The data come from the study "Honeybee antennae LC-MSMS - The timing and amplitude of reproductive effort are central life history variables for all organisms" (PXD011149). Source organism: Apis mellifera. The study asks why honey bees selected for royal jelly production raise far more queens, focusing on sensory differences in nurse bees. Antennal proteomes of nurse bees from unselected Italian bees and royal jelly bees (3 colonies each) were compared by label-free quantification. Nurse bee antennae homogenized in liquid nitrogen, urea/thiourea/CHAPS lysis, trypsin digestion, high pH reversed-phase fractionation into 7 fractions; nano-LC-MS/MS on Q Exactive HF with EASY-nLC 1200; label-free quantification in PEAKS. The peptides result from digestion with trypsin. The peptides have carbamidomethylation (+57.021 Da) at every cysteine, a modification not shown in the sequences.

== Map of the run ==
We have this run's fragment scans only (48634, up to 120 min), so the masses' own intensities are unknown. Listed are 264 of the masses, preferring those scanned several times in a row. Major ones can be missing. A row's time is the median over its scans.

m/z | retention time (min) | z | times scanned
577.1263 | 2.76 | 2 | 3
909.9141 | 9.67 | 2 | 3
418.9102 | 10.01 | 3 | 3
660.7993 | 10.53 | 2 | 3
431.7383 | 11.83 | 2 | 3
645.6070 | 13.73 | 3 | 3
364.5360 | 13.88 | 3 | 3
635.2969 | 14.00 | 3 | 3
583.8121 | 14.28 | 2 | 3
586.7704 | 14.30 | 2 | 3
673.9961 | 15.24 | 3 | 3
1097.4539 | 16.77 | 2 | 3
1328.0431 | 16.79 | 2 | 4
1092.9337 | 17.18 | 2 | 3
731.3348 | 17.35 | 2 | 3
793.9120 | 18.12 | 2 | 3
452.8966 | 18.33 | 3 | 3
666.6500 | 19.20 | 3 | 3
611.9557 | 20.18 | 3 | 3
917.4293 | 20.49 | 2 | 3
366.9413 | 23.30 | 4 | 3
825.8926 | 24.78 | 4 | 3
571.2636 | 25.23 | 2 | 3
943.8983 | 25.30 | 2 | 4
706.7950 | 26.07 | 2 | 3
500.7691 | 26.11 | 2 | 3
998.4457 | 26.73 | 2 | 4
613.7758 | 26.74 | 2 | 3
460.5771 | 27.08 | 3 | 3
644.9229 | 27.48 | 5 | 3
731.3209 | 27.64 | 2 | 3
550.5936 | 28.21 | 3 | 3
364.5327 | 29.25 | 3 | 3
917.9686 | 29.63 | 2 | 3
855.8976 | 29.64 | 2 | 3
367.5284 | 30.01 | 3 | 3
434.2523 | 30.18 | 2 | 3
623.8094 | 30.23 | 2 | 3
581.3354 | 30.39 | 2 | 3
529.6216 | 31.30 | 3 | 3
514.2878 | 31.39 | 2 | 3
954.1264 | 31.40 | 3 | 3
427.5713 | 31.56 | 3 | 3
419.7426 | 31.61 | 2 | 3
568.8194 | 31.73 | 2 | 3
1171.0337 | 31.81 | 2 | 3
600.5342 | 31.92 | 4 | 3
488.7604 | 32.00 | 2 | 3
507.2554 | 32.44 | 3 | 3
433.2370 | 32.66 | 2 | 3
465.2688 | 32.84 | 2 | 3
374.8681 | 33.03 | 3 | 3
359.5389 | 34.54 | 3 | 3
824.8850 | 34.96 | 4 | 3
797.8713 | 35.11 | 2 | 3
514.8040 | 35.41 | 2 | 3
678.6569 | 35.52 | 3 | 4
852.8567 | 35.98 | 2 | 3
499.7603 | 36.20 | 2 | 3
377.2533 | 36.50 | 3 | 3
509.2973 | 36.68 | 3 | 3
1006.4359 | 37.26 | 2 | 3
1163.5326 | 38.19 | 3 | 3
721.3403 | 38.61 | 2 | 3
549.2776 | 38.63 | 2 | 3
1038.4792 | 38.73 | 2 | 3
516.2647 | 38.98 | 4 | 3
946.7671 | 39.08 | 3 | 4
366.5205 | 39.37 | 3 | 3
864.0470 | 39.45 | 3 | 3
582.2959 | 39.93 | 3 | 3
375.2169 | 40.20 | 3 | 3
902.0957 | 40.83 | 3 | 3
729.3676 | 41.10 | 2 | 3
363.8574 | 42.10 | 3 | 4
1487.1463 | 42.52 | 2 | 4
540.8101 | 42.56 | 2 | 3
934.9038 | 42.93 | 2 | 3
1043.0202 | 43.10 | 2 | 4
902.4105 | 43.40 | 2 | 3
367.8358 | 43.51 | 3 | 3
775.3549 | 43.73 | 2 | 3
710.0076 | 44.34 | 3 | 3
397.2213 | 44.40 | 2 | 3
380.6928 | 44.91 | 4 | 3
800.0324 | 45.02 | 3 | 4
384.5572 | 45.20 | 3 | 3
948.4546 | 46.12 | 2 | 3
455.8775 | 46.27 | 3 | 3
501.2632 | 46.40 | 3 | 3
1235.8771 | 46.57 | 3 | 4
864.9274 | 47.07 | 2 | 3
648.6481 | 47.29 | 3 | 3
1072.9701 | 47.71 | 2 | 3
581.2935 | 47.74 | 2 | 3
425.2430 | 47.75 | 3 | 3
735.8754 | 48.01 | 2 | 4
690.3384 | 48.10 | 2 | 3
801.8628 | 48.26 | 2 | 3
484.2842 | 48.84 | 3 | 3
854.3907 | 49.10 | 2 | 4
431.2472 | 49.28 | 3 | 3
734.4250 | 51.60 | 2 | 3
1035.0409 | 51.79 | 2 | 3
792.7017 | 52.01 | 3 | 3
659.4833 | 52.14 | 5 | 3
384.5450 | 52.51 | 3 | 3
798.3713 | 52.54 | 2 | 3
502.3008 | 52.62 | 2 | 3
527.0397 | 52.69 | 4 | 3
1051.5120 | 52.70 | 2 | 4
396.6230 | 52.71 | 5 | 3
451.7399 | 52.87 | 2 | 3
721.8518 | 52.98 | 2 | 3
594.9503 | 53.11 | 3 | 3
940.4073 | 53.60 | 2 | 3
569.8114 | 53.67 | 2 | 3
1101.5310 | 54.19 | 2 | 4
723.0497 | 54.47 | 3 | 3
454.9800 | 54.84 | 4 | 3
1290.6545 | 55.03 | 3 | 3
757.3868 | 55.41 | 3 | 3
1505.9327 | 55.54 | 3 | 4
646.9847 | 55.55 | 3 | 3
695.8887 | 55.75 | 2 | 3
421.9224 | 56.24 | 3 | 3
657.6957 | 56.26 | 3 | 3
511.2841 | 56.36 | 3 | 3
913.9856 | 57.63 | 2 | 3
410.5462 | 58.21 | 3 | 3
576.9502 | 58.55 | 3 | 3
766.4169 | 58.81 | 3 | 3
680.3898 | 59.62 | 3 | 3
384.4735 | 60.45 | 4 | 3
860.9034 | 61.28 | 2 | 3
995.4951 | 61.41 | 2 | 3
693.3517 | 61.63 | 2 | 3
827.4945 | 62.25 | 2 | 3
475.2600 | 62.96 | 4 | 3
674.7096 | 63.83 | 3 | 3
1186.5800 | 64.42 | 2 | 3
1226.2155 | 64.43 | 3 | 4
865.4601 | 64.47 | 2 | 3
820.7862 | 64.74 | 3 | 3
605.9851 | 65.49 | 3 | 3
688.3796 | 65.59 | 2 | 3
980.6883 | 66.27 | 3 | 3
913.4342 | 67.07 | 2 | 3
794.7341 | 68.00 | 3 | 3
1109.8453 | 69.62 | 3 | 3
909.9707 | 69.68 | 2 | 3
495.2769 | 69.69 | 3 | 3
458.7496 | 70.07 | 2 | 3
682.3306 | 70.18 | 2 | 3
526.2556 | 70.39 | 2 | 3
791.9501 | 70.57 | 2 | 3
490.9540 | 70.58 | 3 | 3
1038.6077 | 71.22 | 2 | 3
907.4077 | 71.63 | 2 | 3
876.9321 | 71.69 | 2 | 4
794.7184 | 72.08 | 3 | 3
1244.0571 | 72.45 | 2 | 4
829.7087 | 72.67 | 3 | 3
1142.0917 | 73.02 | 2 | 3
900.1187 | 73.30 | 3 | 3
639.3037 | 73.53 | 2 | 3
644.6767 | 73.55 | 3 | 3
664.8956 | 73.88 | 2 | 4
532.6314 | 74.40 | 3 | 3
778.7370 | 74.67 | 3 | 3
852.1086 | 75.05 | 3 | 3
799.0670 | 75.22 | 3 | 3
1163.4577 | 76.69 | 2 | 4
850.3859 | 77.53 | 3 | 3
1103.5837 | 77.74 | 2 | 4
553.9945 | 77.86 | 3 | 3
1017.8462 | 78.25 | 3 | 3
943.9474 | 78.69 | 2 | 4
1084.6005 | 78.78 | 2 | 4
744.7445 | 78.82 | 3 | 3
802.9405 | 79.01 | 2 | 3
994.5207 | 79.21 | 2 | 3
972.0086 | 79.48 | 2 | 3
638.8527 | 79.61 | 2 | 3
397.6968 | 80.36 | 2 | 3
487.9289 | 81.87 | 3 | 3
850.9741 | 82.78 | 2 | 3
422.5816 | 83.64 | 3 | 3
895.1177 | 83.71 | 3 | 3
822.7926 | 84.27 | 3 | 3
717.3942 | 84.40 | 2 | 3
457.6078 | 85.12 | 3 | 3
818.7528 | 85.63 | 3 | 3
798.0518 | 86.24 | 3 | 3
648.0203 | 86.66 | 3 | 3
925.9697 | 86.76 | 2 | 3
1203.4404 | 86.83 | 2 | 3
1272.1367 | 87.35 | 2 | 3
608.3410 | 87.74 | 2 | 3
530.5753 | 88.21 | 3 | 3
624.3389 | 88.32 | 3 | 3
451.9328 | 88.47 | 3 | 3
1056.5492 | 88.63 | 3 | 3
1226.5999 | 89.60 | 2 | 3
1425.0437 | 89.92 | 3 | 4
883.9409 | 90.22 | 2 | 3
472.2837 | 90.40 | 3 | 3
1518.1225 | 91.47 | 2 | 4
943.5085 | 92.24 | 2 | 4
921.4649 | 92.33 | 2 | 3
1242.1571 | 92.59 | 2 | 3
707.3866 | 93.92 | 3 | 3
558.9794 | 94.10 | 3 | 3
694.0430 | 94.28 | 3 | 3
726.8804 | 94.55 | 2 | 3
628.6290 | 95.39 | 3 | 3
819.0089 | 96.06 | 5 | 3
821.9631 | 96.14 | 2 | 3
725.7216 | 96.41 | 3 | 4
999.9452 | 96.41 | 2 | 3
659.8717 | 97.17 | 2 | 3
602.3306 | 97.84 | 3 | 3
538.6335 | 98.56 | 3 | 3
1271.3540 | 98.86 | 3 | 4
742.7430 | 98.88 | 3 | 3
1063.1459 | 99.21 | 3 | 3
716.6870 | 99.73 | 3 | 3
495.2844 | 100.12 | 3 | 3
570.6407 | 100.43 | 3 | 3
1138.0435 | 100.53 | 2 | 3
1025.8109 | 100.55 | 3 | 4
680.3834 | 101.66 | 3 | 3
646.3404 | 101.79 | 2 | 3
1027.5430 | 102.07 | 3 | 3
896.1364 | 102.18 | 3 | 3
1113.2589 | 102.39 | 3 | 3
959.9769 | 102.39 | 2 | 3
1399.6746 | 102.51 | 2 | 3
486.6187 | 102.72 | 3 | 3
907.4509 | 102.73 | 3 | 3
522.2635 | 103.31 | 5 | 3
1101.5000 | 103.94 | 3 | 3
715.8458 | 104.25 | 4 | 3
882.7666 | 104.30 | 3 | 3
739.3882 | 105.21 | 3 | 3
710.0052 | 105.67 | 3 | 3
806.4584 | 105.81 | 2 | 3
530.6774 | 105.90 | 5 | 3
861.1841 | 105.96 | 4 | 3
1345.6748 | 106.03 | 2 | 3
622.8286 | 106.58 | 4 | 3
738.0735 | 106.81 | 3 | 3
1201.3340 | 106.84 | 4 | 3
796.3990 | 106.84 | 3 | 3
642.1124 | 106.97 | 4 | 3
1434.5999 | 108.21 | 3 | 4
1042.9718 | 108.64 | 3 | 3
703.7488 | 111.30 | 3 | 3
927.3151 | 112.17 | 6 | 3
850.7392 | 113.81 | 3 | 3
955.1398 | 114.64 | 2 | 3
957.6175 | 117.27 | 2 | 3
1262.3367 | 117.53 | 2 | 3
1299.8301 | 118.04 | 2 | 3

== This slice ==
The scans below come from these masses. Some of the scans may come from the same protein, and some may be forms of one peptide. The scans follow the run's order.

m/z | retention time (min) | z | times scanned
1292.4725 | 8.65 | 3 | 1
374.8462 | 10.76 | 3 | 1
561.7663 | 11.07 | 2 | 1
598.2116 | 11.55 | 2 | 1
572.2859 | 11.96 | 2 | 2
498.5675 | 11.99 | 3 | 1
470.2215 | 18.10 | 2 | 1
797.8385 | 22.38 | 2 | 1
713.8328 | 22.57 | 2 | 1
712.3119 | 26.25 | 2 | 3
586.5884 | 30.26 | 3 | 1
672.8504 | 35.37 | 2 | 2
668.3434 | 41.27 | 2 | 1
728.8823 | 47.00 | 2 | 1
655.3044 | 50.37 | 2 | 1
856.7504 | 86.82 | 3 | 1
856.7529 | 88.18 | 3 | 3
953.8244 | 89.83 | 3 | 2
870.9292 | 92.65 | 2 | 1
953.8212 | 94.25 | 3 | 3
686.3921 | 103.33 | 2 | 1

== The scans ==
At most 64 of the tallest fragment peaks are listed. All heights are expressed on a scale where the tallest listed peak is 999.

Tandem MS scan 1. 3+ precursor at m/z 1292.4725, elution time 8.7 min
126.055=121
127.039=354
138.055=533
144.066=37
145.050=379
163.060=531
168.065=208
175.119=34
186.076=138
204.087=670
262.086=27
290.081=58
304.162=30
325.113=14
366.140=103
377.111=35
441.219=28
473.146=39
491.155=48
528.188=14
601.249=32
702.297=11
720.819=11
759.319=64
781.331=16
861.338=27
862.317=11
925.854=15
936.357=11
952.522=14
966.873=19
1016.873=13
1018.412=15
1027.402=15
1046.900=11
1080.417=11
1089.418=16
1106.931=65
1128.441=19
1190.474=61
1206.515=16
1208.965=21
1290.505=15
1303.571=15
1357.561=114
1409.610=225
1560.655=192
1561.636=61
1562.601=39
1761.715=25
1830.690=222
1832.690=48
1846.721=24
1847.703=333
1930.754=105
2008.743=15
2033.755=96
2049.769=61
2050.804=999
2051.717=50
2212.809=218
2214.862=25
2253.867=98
First choice: CESNPCLNN(+2026.69)GTCHER with an M+1 precursor
Confidence: probable
Peak labels: 138.055: HexNAc fragment oxonium, 144.066: HexNAc fragment oxonium, 168.065: HexNAc-2H2O oxonium, 175.119: y1, 186.076: HexNAc-H2O oxonium, 204.087: HexNAc oxonium, 262.086: a2, 290.081: b2, 304.162: y2, 366.140: HexHexNAc oxonium, 377.111: b3, 441.219: y3, 473.146: b4-H2O, 491.155: b4, 528.188: Hex2HexNAc oxonium, 601.249: y4, 702.297: y5, 759.319: y6, 1089.418: b9, 1357.561: y11, 1847.703: Y0, 2050.804: Y1, 2253.867: Y2

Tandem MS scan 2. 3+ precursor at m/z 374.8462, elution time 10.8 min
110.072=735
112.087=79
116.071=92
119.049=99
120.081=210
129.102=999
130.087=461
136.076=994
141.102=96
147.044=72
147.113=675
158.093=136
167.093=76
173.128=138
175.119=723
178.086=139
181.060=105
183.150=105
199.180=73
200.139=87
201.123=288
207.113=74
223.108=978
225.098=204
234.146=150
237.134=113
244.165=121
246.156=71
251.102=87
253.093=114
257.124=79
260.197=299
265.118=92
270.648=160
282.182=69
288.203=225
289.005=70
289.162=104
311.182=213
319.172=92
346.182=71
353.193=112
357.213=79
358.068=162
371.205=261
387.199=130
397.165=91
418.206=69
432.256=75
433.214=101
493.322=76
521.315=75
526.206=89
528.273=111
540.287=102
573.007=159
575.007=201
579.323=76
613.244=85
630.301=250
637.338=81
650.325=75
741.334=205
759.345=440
First choice: ISYECVHSK
Confidence: secure
Peak labels: 110.072: H immonium, 129.102: y1-H2O, 130.087: y1-NH3, 136.076: Y immonium, 147.113: y1, 173.128: a2, 201.123: b2, 234.146: y2, 353.193: y3-H2O, 371.205: y3, 397.165: internal CVH, 526.206: internal ECVH, 630.301: y5, 741.334: y6-H2O, 759.345: y6

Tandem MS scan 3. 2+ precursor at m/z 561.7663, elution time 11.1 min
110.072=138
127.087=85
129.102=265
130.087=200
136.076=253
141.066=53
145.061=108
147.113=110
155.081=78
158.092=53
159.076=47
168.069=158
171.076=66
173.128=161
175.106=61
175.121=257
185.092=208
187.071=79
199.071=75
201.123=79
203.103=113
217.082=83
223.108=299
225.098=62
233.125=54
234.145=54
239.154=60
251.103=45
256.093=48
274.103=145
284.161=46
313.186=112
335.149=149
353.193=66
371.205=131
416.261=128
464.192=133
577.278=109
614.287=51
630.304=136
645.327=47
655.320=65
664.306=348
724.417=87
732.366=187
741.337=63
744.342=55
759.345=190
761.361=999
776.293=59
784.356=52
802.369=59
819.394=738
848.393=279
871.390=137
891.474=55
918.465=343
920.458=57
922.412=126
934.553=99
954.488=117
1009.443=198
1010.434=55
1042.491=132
The same neutral mass as scan 2, at another charge and at about the same time. Recurring here: that scan's b2, y1, y2, y3, y5 and y6.
First choice: ISYECVHSK
Confidence: secure
Peak labels: 110.072: H immonium, 129.102: y1-H2O, 130.087: y1-NH3, 136.076: Y immonium, 147.113: y1, 173.128: a2, 201.123: b2, 234.145: y2, 353.193: y3-H2O, 371.205: y3, 630.304: y5, 741.337: y6-H2O, 759.345: y6, 922.412: y7, 1009.443: y8
Looks chimeric with: SGESPSIECR [z=2] - 145.061: b2, 175.121: y1, 274.103: b3, 335.149: y2, 464.192: y3, 577.278: y4, 664.306: y5, 761.361: y6, 848.393: y7

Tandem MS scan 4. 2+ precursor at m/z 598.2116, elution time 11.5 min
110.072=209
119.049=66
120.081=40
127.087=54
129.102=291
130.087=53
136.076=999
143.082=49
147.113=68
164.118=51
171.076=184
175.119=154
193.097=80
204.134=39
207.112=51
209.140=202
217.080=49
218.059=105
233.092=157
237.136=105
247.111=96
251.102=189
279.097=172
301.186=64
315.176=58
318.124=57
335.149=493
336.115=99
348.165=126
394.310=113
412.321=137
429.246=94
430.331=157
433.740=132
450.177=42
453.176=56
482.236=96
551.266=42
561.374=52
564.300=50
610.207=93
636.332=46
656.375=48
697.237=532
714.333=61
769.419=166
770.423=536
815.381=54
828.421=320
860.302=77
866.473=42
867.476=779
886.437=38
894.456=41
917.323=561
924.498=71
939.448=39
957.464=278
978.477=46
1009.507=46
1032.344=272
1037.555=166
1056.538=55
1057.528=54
First choice: YDGYSCDCR
Confidence: secure
Peak labels: 136.076: Y immonium, 175.119: y1, 251.102: a2, 279.097: b2, 318.124: y2-NH3, 335.149: y2, 336.115: b3, 450.177: y3, 610.207: y4, 697.237: y5, 860.302: y6, 917.323: y7, 1032.344: y8

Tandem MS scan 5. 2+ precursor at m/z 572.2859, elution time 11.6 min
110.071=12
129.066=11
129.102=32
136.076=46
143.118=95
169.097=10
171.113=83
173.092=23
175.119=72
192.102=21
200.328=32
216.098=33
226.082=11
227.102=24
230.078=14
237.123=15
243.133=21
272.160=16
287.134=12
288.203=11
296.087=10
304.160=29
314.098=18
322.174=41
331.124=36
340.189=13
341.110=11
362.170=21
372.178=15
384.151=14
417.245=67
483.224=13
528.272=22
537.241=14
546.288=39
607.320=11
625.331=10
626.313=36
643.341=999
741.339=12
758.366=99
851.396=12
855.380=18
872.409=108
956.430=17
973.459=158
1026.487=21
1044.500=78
First choice: VATNDPEIER
Confidence: secure
Peak labels: 143.118: a2, 171.113: b2, 173.092: internal AT, 175.119: y1, 216.098: internal TN, 227.102: internal PE, 230.078: internal ND, 243.133: internal EI, 272.160: b3, 287.134: y2-NH3, 304.160: y2, 322.174: y5^2, 331.124: internal TND, 340.189: internal PEI, 372.178: internal EIE, 417.245: y3, 483.224: b5-H2O, 528.272: y4-H2O, 546.288: y4, 625.331: y5-H2O, 626.313: y5-NH3, 643.341: y5, 741.339: y6-NH3, 758.366: y6, 855.380: y7-NH3, 872.409: y7, 956.430: y8-NH3, 973.459: y8, 1026.487: y9-H2O, 1044.500: y9

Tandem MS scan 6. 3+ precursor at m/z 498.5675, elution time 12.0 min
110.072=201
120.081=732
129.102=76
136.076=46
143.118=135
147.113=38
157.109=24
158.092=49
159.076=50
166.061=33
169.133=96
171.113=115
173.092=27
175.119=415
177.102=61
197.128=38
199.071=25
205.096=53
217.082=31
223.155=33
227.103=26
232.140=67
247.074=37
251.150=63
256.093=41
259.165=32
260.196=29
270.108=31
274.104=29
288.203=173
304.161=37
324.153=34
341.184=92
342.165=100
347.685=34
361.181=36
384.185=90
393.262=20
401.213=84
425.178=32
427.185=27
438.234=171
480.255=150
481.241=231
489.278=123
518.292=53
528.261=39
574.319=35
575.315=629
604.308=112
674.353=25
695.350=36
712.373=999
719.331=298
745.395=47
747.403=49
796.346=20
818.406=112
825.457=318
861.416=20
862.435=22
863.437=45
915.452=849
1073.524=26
First choice: FGDTGTPVDDKEGR
Confidence: secure
Peak labels: 120.081: F immonium, 157.109: y1-H2O, 158.092: y1-NH3, 175.119: y1, 177.102: a2, 205.096: b2, 232.140: y2, 256.093: internal GDT-H2O, 274.104: internal GDT, 361.181: y3, 427.185: internal PVDD, 489.278: y4, 528.261: y10-H2O^2, 604.308: y5, 719.331: y6, 818.406: y7, 915.452: y8, 1073.524: y10

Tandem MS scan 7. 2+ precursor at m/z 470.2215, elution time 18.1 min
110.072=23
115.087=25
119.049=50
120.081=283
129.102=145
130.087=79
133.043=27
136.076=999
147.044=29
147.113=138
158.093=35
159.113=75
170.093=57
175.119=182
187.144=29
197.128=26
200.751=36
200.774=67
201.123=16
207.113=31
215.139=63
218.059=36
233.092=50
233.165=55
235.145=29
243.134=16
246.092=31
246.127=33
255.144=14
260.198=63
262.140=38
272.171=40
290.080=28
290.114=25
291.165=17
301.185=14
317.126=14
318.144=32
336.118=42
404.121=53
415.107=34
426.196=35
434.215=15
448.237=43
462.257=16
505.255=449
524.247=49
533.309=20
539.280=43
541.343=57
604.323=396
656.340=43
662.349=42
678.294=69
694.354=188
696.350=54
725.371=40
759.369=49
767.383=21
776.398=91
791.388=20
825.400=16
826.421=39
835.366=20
First choice: DGYVGCIR
Confidence: secure
Peak labels: 133.043: C(cam) immonium, 136.076: Y immonium, 158.093: y1-NH3, 175.119: y1, 218.059: internal GC, 317.126: internal VGC, 336.118: b3, 448.237: y3, 505.255: y4, 604.323: y5, 767.383: y6

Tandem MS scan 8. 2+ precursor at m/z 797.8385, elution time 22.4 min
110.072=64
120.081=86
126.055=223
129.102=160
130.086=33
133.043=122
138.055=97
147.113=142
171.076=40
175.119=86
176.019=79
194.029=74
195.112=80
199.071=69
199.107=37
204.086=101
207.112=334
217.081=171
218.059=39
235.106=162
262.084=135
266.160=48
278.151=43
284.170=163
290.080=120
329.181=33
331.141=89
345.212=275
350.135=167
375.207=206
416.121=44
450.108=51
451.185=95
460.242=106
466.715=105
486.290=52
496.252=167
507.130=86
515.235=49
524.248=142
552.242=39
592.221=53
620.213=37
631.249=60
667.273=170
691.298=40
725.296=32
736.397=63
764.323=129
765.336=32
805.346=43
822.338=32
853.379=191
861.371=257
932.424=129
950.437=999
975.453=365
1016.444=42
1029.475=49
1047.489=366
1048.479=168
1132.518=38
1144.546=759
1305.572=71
First choice: CECGILGNCADPTK
Confidence: secure
Peak labels: 129.102: y1-H2O, 130.086: y1-NH3, 133.043: a1, 147.113: y1, 262.084: a2, 290.080: b2, 345.212: y3, 450.108: b3, 460.242: y4, 507.130: b4, 592.221: a5, 620.213: b5, 691.298: y6, 805.346: y7, 975.453: y9, 1305.572: y12
Looks chimeric with: SFDTPPPPMEPDHK [z=2] - 235.106: b2, 284.170: y2, 350.135: b3, 496.252: y4, 853.379: y7, 950.437: y8, 1047.489: y9, 1144.546: y10

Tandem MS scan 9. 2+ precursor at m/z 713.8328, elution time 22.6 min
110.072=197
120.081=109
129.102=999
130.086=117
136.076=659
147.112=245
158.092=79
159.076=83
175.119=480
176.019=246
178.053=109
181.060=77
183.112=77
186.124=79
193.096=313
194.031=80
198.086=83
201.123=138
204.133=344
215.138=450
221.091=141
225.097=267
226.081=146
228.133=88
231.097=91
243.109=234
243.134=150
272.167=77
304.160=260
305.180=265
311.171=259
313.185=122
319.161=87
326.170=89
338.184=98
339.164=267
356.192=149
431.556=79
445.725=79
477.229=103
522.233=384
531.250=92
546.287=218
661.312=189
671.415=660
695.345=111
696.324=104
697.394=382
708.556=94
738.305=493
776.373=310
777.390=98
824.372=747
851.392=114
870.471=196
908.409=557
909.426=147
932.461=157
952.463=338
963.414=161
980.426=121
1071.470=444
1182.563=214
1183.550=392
First choice: QNLYGISEGCTGK
Confidence: secure
Peak labels: 129.102: y1-H2O, 130.086: y1-NH3, 136.076: Y immonium, 147.112: y1, 186.124: y2-H2O, 204.133: y2, 225.097: b2-H2O, 226.081: b2-NH3, 243.109: b2, 305.180: y3, 338.184: b3-H2O, 339.164: b3-NH3, 356.192: b3, 522.233: y5, 738.305: y7, 851.392: y8, 908.409: y9, 1071.470: y10

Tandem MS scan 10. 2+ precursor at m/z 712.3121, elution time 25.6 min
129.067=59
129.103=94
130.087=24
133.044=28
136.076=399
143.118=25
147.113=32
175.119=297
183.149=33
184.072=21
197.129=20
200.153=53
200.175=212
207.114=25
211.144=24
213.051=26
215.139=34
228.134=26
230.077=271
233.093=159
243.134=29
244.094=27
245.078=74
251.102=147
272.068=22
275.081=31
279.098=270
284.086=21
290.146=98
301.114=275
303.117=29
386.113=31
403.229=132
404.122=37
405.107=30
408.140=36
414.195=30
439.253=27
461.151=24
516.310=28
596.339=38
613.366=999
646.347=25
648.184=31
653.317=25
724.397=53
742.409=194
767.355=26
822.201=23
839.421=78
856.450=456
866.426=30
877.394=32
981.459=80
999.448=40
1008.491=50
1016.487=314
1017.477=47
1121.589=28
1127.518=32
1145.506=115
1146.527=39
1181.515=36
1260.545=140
First choice: YDECNEPLLDR
Confidence: secure
Peak labels: 133.044: C(cam) immonium, 136.076: Y immonium, 175.119: y1, 183.149: internal PL-CO, 211.144: internal PL, 244.094: internal NE, 245.078: internal DE, 251.102: a2, 275.081: internal CN, 279.098: b2, 290.146: y2, 386.113: internal ECN-H2O, 403.229: y3, 404.122: internal ECN, 405.107: internal DEC, 408.140: b3, 439.253: internal PLLD, 516.310: y4, 596.339: y5-NH3, 613.366: y5, 724.397: y6-H2O, 742.409: y6, 839.421: y7-NH3, 856.450: y7, 999.448: y8-NH3, 1016.487: y8, 1127.518: y9-H2O, 1260.545: y10

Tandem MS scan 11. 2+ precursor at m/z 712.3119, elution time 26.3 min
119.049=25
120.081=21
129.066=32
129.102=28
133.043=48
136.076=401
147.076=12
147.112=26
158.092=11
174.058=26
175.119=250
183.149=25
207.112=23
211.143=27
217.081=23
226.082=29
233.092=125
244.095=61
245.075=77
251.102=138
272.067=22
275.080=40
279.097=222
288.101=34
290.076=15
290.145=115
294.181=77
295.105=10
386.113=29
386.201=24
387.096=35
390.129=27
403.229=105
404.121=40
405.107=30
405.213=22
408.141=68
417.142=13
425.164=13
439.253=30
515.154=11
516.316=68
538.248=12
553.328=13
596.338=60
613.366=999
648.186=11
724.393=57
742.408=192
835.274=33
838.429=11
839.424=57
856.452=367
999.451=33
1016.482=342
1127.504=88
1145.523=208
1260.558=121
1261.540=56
The same precursor as scan 10. Shared peaks include scan 10's y2, y3, y4, y5, y6, y7, y8 and y10.
First choice: YDECNEPLLDR
Confidence: secure
Peak labels: 133.043: C(cam) immonium, 136.076: Y immonium, 158.092: y1-NH3, 175.119: y1, 183.149: internal PL-CO, 211.143: internal PL, 217.081: internal DE-CO, 226.082: internal NE-H2O, 244.095: internal NE, 245.075: internal DE, 251.102: a2, 275.080: internal CN, 279.097: b2, 290.145: y2, 386.113: internal ECN-H2O, 386.201: y3-NH3, 387.096: internal DEC-H2O, 390.129: b3-H2O, 403.229: y3, 404.121: internal ECN, 405.107: internal DEC, 408.141: b3, 439.253: internal PLLD, 516.316: y4, 596.338: y5-NH3, 613.366: y5, 724.393: y6-H2O, 742.408: y6, 839.424: y7-NH3, 856.452: y7, 999.451: y8-NH3, 1016.482: y8, 1127.504: y9-H2O, 1145.523: y9, 1260.558: y10

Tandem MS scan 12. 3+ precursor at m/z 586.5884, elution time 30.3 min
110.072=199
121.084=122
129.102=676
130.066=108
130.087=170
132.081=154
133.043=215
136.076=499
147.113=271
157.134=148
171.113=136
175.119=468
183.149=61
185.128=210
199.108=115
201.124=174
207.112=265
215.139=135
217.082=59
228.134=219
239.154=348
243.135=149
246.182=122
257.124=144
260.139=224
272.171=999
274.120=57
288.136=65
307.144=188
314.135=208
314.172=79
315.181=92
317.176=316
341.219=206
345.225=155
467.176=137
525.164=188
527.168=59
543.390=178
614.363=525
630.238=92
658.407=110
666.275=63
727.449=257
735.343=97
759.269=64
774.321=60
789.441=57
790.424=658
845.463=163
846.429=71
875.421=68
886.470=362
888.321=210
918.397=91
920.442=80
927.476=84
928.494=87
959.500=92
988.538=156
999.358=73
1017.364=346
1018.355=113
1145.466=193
First choice: LPTDWKEEEYCCK
Confidence: secure
Peak labels: 129.102: y1-H2O, 130.087: y1-NH3, 133.043: C(cam) immonium, 136.076: Y immonium, 147.113: y1, 183.149: a2, 307.144: y2, 467.176: y3, 630.238: y4, 666.275: y9^2, 759.269: y5, 774.321: y11^2, 888.321: y6, 999.358: y7-H2O, 1017.364: y7, 1145.466: y8

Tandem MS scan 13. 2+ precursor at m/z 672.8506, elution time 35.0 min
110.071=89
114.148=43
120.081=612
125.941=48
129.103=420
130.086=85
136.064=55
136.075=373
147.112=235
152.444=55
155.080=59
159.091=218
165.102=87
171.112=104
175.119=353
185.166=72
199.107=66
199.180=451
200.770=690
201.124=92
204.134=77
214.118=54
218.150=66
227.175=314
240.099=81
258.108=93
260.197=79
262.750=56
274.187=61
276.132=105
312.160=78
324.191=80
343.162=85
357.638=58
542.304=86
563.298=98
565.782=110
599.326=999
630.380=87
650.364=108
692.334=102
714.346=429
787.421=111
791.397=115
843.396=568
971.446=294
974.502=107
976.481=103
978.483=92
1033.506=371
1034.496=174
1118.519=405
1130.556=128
First choice: LLFQEDGPGNVR
Confidence: secure
Peak labels: 120.081: F immonium, 155.080: internal GP, 175.119: y1, 199.180: a2, 214.118: internal NV, 227.175: b2, 240.099: internal QE-H2O, 258.108: internal QE, 274.187: y2, 276.132: internal FQ, 542.304: y5, 599.326: y6, 714.346: y7, 843.396: y8, 971.446: y9, 1118.519: y10

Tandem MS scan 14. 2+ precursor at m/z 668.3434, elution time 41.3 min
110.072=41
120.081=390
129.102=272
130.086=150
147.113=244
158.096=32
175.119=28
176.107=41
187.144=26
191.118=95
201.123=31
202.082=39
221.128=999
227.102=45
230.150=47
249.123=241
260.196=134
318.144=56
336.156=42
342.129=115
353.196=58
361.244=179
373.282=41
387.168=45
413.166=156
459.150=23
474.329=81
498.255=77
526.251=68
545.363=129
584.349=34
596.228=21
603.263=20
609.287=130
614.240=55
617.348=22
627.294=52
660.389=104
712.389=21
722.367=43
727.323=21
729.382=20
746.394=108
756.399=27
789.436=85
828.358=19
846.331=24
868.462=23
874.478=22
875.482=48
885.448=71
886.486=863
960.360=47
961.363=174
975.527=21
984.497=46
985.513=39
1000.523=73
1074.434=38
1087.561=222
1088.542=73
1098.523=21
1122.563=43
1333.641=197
First choice: TFSNPEDAITLK
Confidence: secure
Peak labels: 120.081: F immonium, 129.102: y1-H2O, 130.086: y1-NH3, 147.113: y1, 202.082: internal SN, 221.128: a2, 227.102: internal PE, 249.123: b2, 260.196: y2, 318.144: b3-H2O, 336.156: b3, 342.129: internal PED, 361.244: y3, 413.166: internal PEDA, 474.329: y4, 526.251: internal PEDAI, 545.363: y5, 627.294: internal PEDAIT, 660.389: y6, 789.436: y7, 886.486: y8, 1000.523: y9, 1087.561: y10

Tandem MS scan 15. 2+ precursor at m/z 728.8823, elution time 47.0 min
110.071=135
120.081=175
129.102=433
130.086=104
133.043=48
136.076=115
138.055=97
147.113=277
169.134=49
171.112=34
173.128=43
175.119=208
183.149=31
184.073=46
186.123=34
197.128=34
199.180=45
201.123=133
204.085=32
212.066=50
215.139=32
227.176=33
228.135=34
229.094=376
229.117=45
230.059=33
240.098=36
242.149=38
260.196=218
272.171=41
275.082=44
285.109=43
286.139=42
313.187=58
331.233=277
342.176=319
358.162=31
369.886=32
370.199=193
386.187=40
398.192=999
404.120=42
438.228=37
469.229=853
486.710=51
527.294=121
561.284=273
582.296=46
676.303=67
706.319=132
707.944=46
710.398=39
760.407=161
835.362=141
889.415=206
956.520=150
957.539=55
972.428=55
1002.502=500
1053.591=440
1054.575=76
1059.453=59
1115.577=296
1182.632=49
First choice: NNLILNVDGTPMR
Confidence: secure
Peak labels: 175.119: y1, 212.066: b2-NH3, 229.094: b2, 342.176: b3, 386.187: y3-NH3, 438.228: b4-NH3, 561.284: y5, 676.303: y6, 889.415: y8, 1002.502: y9, 1115.577: y10

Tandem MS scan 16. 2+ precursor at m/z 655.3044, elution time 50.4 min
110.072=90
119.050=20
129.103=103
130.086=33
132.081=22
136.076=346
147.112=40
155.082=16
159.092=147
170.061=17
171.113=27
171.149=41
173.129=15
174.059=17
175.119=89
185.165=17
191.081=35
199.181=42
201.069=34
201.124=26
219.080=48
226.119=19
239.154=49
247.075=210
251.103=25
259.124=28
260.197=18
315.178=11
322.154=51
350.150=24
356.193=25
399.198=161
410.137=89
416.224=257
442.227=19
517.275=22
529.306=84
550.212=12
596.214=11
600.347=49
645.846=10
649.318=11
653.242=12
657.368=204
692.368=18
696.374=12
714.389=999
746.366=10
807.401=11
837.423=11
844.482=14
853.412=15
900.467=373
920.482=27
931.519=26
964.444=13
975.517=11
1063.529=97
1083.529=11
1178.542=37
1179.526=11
First choice: MDYWGGALPGSR
Confidence: secure
Peak labels: 136.076: Y immonium, 155.082: internal PG, 159.092: W immonium, 175.119: y1, 219.080: a2, 247.075: b2, 322.154: internal YW-CO, 350.150: internal YW, 399.198: y4-NH3, 410.137: b3, 416.224: y4, 442.227: y9-NH3^2, 529.306: y5, 596.214: b4, 600.347: y6, 653.242: b5, 657.368: y7, 696.374: y8-H2O, 714.389: y8, 900.467: y9, 1063.529: y10

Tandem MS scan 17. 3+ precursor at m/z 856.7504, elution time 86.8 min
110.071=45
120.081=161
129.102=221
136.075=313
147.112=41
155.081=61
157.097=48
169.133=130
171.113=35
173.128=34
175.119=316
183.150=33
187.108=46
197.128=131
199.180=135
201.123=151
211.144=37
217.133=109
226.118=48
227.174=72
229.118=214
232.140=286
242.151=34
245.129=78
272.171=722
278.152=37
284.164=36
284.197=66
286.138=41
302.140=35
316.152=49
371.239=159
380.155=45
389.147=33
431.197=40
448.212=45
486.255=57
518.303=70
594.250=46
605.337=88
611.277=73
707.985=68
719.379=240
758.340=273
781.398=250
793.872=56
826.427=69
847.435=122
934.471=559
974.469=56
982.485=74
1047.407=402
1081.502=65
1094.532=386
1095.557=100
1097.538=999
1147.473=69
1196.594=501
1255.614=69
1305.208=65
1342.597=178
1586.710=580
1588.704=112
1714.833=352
First choice: IDVDGSGPLKPFPVVCEFYTDGR
Confidence: probable
Peak labels: 120.081: F immonium, 136.075: Y immonium, 175.119: y1, 201.123: a2, 229.118: b2, 232.140: y2, 389.147: internal VCE, 431.197: y4-NH3, 448.212: y4, 594.250: y5-NH3, 611.277: y5, 758.340: y6, 793.872: y13^2, 982.485: y17-H2O^2, 1047.407: y8, 1342.597: y11, 1586.710: y13, 1714.833: y14
Looks chimeric with: IDSLGLGSTLDSNVVYSQNSFVPR [z=3] - 272.171: y2, 316.152: b3, 371.239: y3, 486.255: b5, 518.303: y4, 605.337: y5, 719.379: y6, 847.435: y7, 934.471: y8, 1097.538: y9, 1196.594: y10

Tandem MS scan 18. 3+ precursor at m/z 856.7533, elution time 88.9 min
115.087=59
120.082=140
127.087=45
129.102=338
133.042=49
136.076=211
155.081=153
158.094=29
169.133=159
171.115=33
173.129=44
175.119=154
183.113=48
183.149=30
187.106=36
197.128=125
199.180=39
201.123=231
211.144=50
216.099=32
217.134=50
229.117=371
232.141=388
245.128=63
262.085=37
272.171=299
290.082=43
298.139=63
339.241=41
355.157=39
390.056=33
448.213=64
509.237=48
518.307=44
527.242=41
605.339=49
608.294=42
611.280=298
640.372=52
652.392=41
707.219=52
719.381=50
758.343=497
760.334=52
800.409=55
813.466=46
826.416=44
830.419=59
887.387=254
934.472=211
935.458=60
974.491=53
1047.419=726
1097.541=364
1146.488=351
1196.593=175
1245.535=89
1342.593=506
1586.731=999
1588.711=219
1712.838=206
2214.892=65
Same precursor as scan 17, but 2 min later. The peaks in common include scan 17's y1, y2, y4, y5, y6, y8, y11 and y13.
First choice: IDVDGSGPLKPFPVVCEFYTDGR
Confidence: secure
Peak labels: 120.082: F immonium, 127.087: internal GP-CO, 133.042: C(cam) immonium, 136.076: Y immonium, 155.081: internal GP, 158.094: y1-NH3, 169.133: internal PV-CO, 175.119: y1, 183.149: internal PL-CO, 197.128: internal PV, 201.123: a2, 211.144: internal PL, 216.099: y4-NH3^2, 217.134: internal PF-CO, 229.117: b2, 232.141: y2, 245.128: internal PF, 262.085: internal CE-CO, 290.082: internal CE, 339.241: internal PLK, 448.213: y4, 611.280: y5, 758.343: y6, 887.387: y7, 1047.419: y8, 1146.488: y9, 1342.593: y11, 1586.731: y13

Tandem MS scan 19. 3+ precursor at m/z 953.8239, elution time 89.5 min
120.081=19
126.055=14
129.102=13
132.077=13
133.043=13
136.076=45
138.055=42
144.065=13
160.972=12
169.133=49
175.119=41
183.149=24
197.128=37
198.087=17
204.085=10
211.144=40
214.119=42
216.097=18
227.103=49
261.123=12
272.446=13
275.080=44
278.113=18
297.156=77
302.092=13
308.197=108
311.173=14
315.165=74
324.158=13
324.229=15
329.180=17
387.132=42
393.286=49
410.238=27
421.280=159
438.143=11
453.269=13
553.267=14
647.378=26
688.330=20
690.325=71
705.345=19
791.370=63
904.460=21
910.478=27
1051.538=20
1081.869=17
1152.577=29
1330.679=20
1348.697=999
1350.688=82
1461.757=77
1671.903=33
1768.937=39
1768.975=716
First choice: VNTLYNCPEPPIIPVTFLTHGSYAR
Confidence: secure
Peak labels: 120.081: F immonium, 133.043: C(cam) immonium, 136.076: Y immonium, 169.133: internal PV-CO, 175.119: y1, 183.149: internal PI-CO, 197.128: internal PV, 198.087: internal NT-H2O, 211.144: internal PI, 214.119: b2, 216.097: internal NT, 227.103: internal PE, 275.080: internal NC, 278.113: internal YN, 297.156: b3-H2O, 308.197: internal PPI, 311.173: internal NTL-H2O, 315.165: b3, 324.229: internal PII, 329.180: internal NTL, 387.132: internal CPE, 410.238: b4-H2O, 421.280: internal PPII, 438.143: internal YNC, 553.267: y5, 647.378: internal PEPPII, 688.330: b6-NH3, 690.325: y6, 705.345: b6, 791.370: y7, 904.460: y8, 1051.538: y9, 1152.577: y10, 1330.679: y12-H2O, 1348.697: y12, 1461.757: y13, 1671.903: y15, 1768.975: y16

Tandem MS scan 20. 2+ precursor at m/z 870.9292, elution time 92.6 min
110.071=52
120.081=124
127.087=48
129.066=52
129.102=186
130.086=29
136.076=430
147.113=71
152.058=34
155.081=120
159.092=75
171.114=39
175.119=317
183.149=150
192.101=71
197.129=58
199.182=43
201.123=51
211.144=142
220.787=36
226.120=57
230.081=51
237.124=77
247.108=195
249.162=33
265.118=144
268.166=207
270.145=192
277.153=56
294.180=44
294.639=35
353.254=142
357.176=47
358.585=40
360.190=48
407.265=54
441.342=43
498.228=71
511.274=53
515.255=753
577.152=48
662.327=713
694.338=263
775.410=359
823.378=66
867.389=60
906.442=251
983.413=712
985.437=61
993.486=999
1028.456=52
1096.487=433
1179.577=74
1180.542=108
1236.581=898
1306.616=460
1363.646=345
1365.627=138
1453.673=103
First choice: YTLGPLICEGDDLFK
Confidence: secure
Peak labels: 120.081: F immonium, 129.102: y1-H2O, 130.086: y1-NH3, 136.076: Y immonium, 147.113: y1, 237.124: a2, 247.108: b2-H2O, 265.118: b2, 268.166: internal LGP, 277.153: y2-NH3, 294.180: y2, 360.190: b3-H2O, 407.265: y3, 694.338: y6, 823.378: y7, 983.413: y8, 1096.487: y9, 1306.616: y11, 1363.646: y12
Looks chimeric with: SSLSEGWSMIFPGADR [z=2] - 175.119: y1, 515.255: y5, 662.327: y6, 775.410: y7, 906.442: y8, 993.486: y9, 1236.581: y11, 1365.627: y12

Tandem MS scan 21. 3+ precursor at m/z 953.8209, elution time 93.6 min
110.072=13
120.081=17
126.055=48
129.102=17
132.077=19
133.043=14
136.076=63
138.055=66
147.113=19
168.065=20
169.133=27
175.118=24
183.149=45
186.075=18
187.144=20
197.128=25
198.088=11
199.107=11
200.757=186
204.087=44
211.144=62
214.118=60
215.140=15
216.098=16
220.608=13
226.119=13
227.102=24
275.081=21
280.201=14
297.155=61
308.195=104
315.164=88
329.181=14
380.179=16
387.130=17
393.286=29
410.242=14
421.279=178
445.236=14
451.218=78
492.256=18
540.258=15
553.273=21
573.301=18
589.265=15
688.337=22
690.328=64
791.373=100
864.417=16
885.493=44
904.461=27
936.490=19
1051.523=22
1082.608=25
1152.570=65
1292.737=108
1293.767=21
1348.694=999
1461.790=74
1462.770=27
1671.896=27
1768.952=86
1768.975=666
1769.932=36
The same precursor as scan 19, but 4 min later. Recurring here: that scan's y6, y7, y8, y9, y10, y12, y15 and y16.
First choice: VNTLYNCPEPPIIPVTFLTHGSYAR
Confidence: secure
Peak labels: 110.072: H immonium, 120.081: F immonium, 133.043: C(cam) immonium, 136.076: Y immonium, 169.133: internal PV-CO, 175.118: y1, 183.149: internal PI-CO, 187.144: internal TL-CO, 197.128: internal PV, 198.088: internal NT-H2O, 199.107: internal PE-CO, 211.144: internal PI, 214.118: b2, 215.140: internal TL, 216.098: internal NT, 227.102: internal PE, 275.081: internal NC, 297.155: b3-H2O, 308.195: internal PPI, 315.164: b3, 329.181: internal NTL, 387.130: internal CPE, 410.242: b4-H2O, 421.279: internal PPII, 553.273: y5, 573.301: b5-H2O, 688.337: b6-NH3, 690.328: y6, 791.373: y7, 904.461: y8, 1051.523: y9, 1152.570: y10, 1348.694: y12, 1461.790: y13, 1671.896: y15, 1768.975: y16

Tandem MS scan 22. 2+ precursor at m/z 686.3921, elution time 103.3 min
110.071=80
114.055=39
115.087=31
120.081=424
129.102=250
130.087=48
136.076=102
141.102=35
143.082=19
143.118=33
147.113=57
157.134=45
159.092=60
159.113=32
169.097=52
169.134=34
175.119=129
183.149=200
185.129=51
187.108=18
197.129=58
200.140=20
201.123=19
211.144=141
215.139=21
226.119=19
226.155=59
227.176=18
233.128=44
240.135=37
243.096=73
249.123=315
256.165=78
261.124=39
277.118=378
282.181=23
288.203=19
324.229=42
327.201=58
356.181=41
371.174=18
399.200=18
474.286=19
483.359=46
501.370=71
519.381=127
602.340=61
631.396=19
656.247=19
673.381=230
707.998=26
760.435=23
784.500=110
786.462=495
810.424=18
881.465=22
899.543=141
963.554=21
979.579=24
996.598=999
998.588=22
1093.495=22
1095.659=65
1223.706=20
First choice: FEVPIIAQWIR
Confidence: secure
Peak labels: 120.081: F immonium, 157.134: internal IA-CO, 159.092: W immonium, 169.134: internal VP-CO, 175.119: y1, 183.149: internal PI-CO, 185.129: internal IA, 197.129: internal VP, 211.144: internal PI, 227.176: internal II, 249.123: a2, 277.118: b2, 288.203: y2, 324.229: internal PII, 474.286: y3, 602.340: y4, 673.381: y5, 786.462: y6, 899.543: y7, 979.579: y8-NH3, 996.598: y8, 1095.659: y9

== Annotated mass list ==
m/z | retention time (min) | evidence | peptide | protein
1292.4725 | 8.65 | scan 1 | CESNPCLNN(+2026.69)GTCHER with an M+1 precursor | Neurexin-4 isoform X4 (A0A7M7MMJ3)
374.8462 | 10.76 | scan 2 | ISYECVHSK | Neurexin-4 isoform X4 (A0A7M7MMJ3)
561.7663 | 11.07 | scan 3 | ISYECVHSK | Neurexin-4 isoform X4 (A0A7M7MMJ3)
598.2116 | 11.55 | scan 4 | YDGYSCDCR | Neurexin-4 isoform X4 (A0A7M7MMJ3)
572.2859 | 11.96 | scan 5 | VATNDPEIER | Microsomal glutathione S-transferase 1 (A0A7M7R8B9)
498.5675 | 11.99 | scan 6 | FGDTGTPVDDKEGR | Neurexin-4 isoform X4 (A0A7M7MMJ3)
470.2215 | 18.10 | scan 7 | DGYVGCIR | Neurexin-4 isoform X4 (A0A7M7MMJ3)
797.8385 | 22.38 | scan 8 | CECGILGNCADPTK | Neurexin-4 isoform X4 (A0A7M7MMJ3)
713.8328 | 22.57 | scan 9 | QNLYGISEGCTGK | Neurexin-4 isoform X4 (A0A7M7MMJ3)
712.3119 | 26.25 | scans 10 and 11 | YDECNEPLLDR | Neurexin-4 isoform X4 (A0A7M7MMJ3)
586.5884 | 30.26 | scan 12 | LPTDWKEEEYCCK | Neurexin-4 isoform X4 (A0A7M7MMJ3)
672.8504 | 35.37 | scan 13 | LLFQEDGPGNVR | Neurexin-4 isoform X4 (A0A7M7MMJ3)
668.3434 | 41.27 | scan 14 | TFSNPEDAITLK | Microsomal glutathione S-transferase 1 (A0A7M7R8B9)
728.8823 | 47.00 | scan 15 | NNLILNVDGTPMR | Neurexin-4 isoform X4 (A0A7M7MMJ3)
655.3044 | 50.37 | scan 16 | MDYWGGALPGSR | Neurexin-4 isoform X4 (A0A7M7MMJ3)
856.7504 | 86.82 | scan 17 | IDVDGSGPLKPFPVVCEFYTDGR | Neurexin-4 isoform X4 (A0A7M7MMJ3)
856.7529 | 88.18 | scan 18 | IDVDGSGPLKPFPVVCEFYTDGR | Neurexin-4 isoform X4 (A0A7M7MMJ3)
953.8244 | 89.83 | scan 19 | VNTLYNCPEPPIIPVTFLTHGSYAR | Neurexin-4 isoform X4 (A0A7M7MMJ3)
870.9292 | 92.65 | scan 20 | YTLGPLICEGDDLFK | Neurexin-4 isoform X4 (A0A7M7MMJ3)
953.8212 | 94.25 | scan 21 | VNTLYNCPEPPIIPVTFLTHGSYAR | Neurexin-4 isoform X4 (A0A7M7MMJ3)
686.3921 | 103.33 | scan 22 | FEVPIIAQWIR | Neurexin-4 isoform X4 (A0A7M7MMJ3)

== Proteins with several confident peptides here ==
- Scans 1, 2, 3, 4, 6, 7, 8, 9, 10, 11, 12, 13, 15, 16, 17, 18, 19, 20, 21 and 22: 16 peptides of Neurexin-4 isoform X4 (LOC551807, A0A7M7MMJ3). These scans cover residues 22-32, 134-144, 341-365, 446-458, 500-512, 584-606, 657-665, 691-702, 704-717, 748-776, 910-917, 934-970 and 1142-1153 of its 1265 residues.
- Scans 5 and 14: 2 peptides of Microsomal glutathione S-transferase 1 (410837, A0A7M7R8B9). These scans cover residues 43-54 and 58-67 of its 149 residues.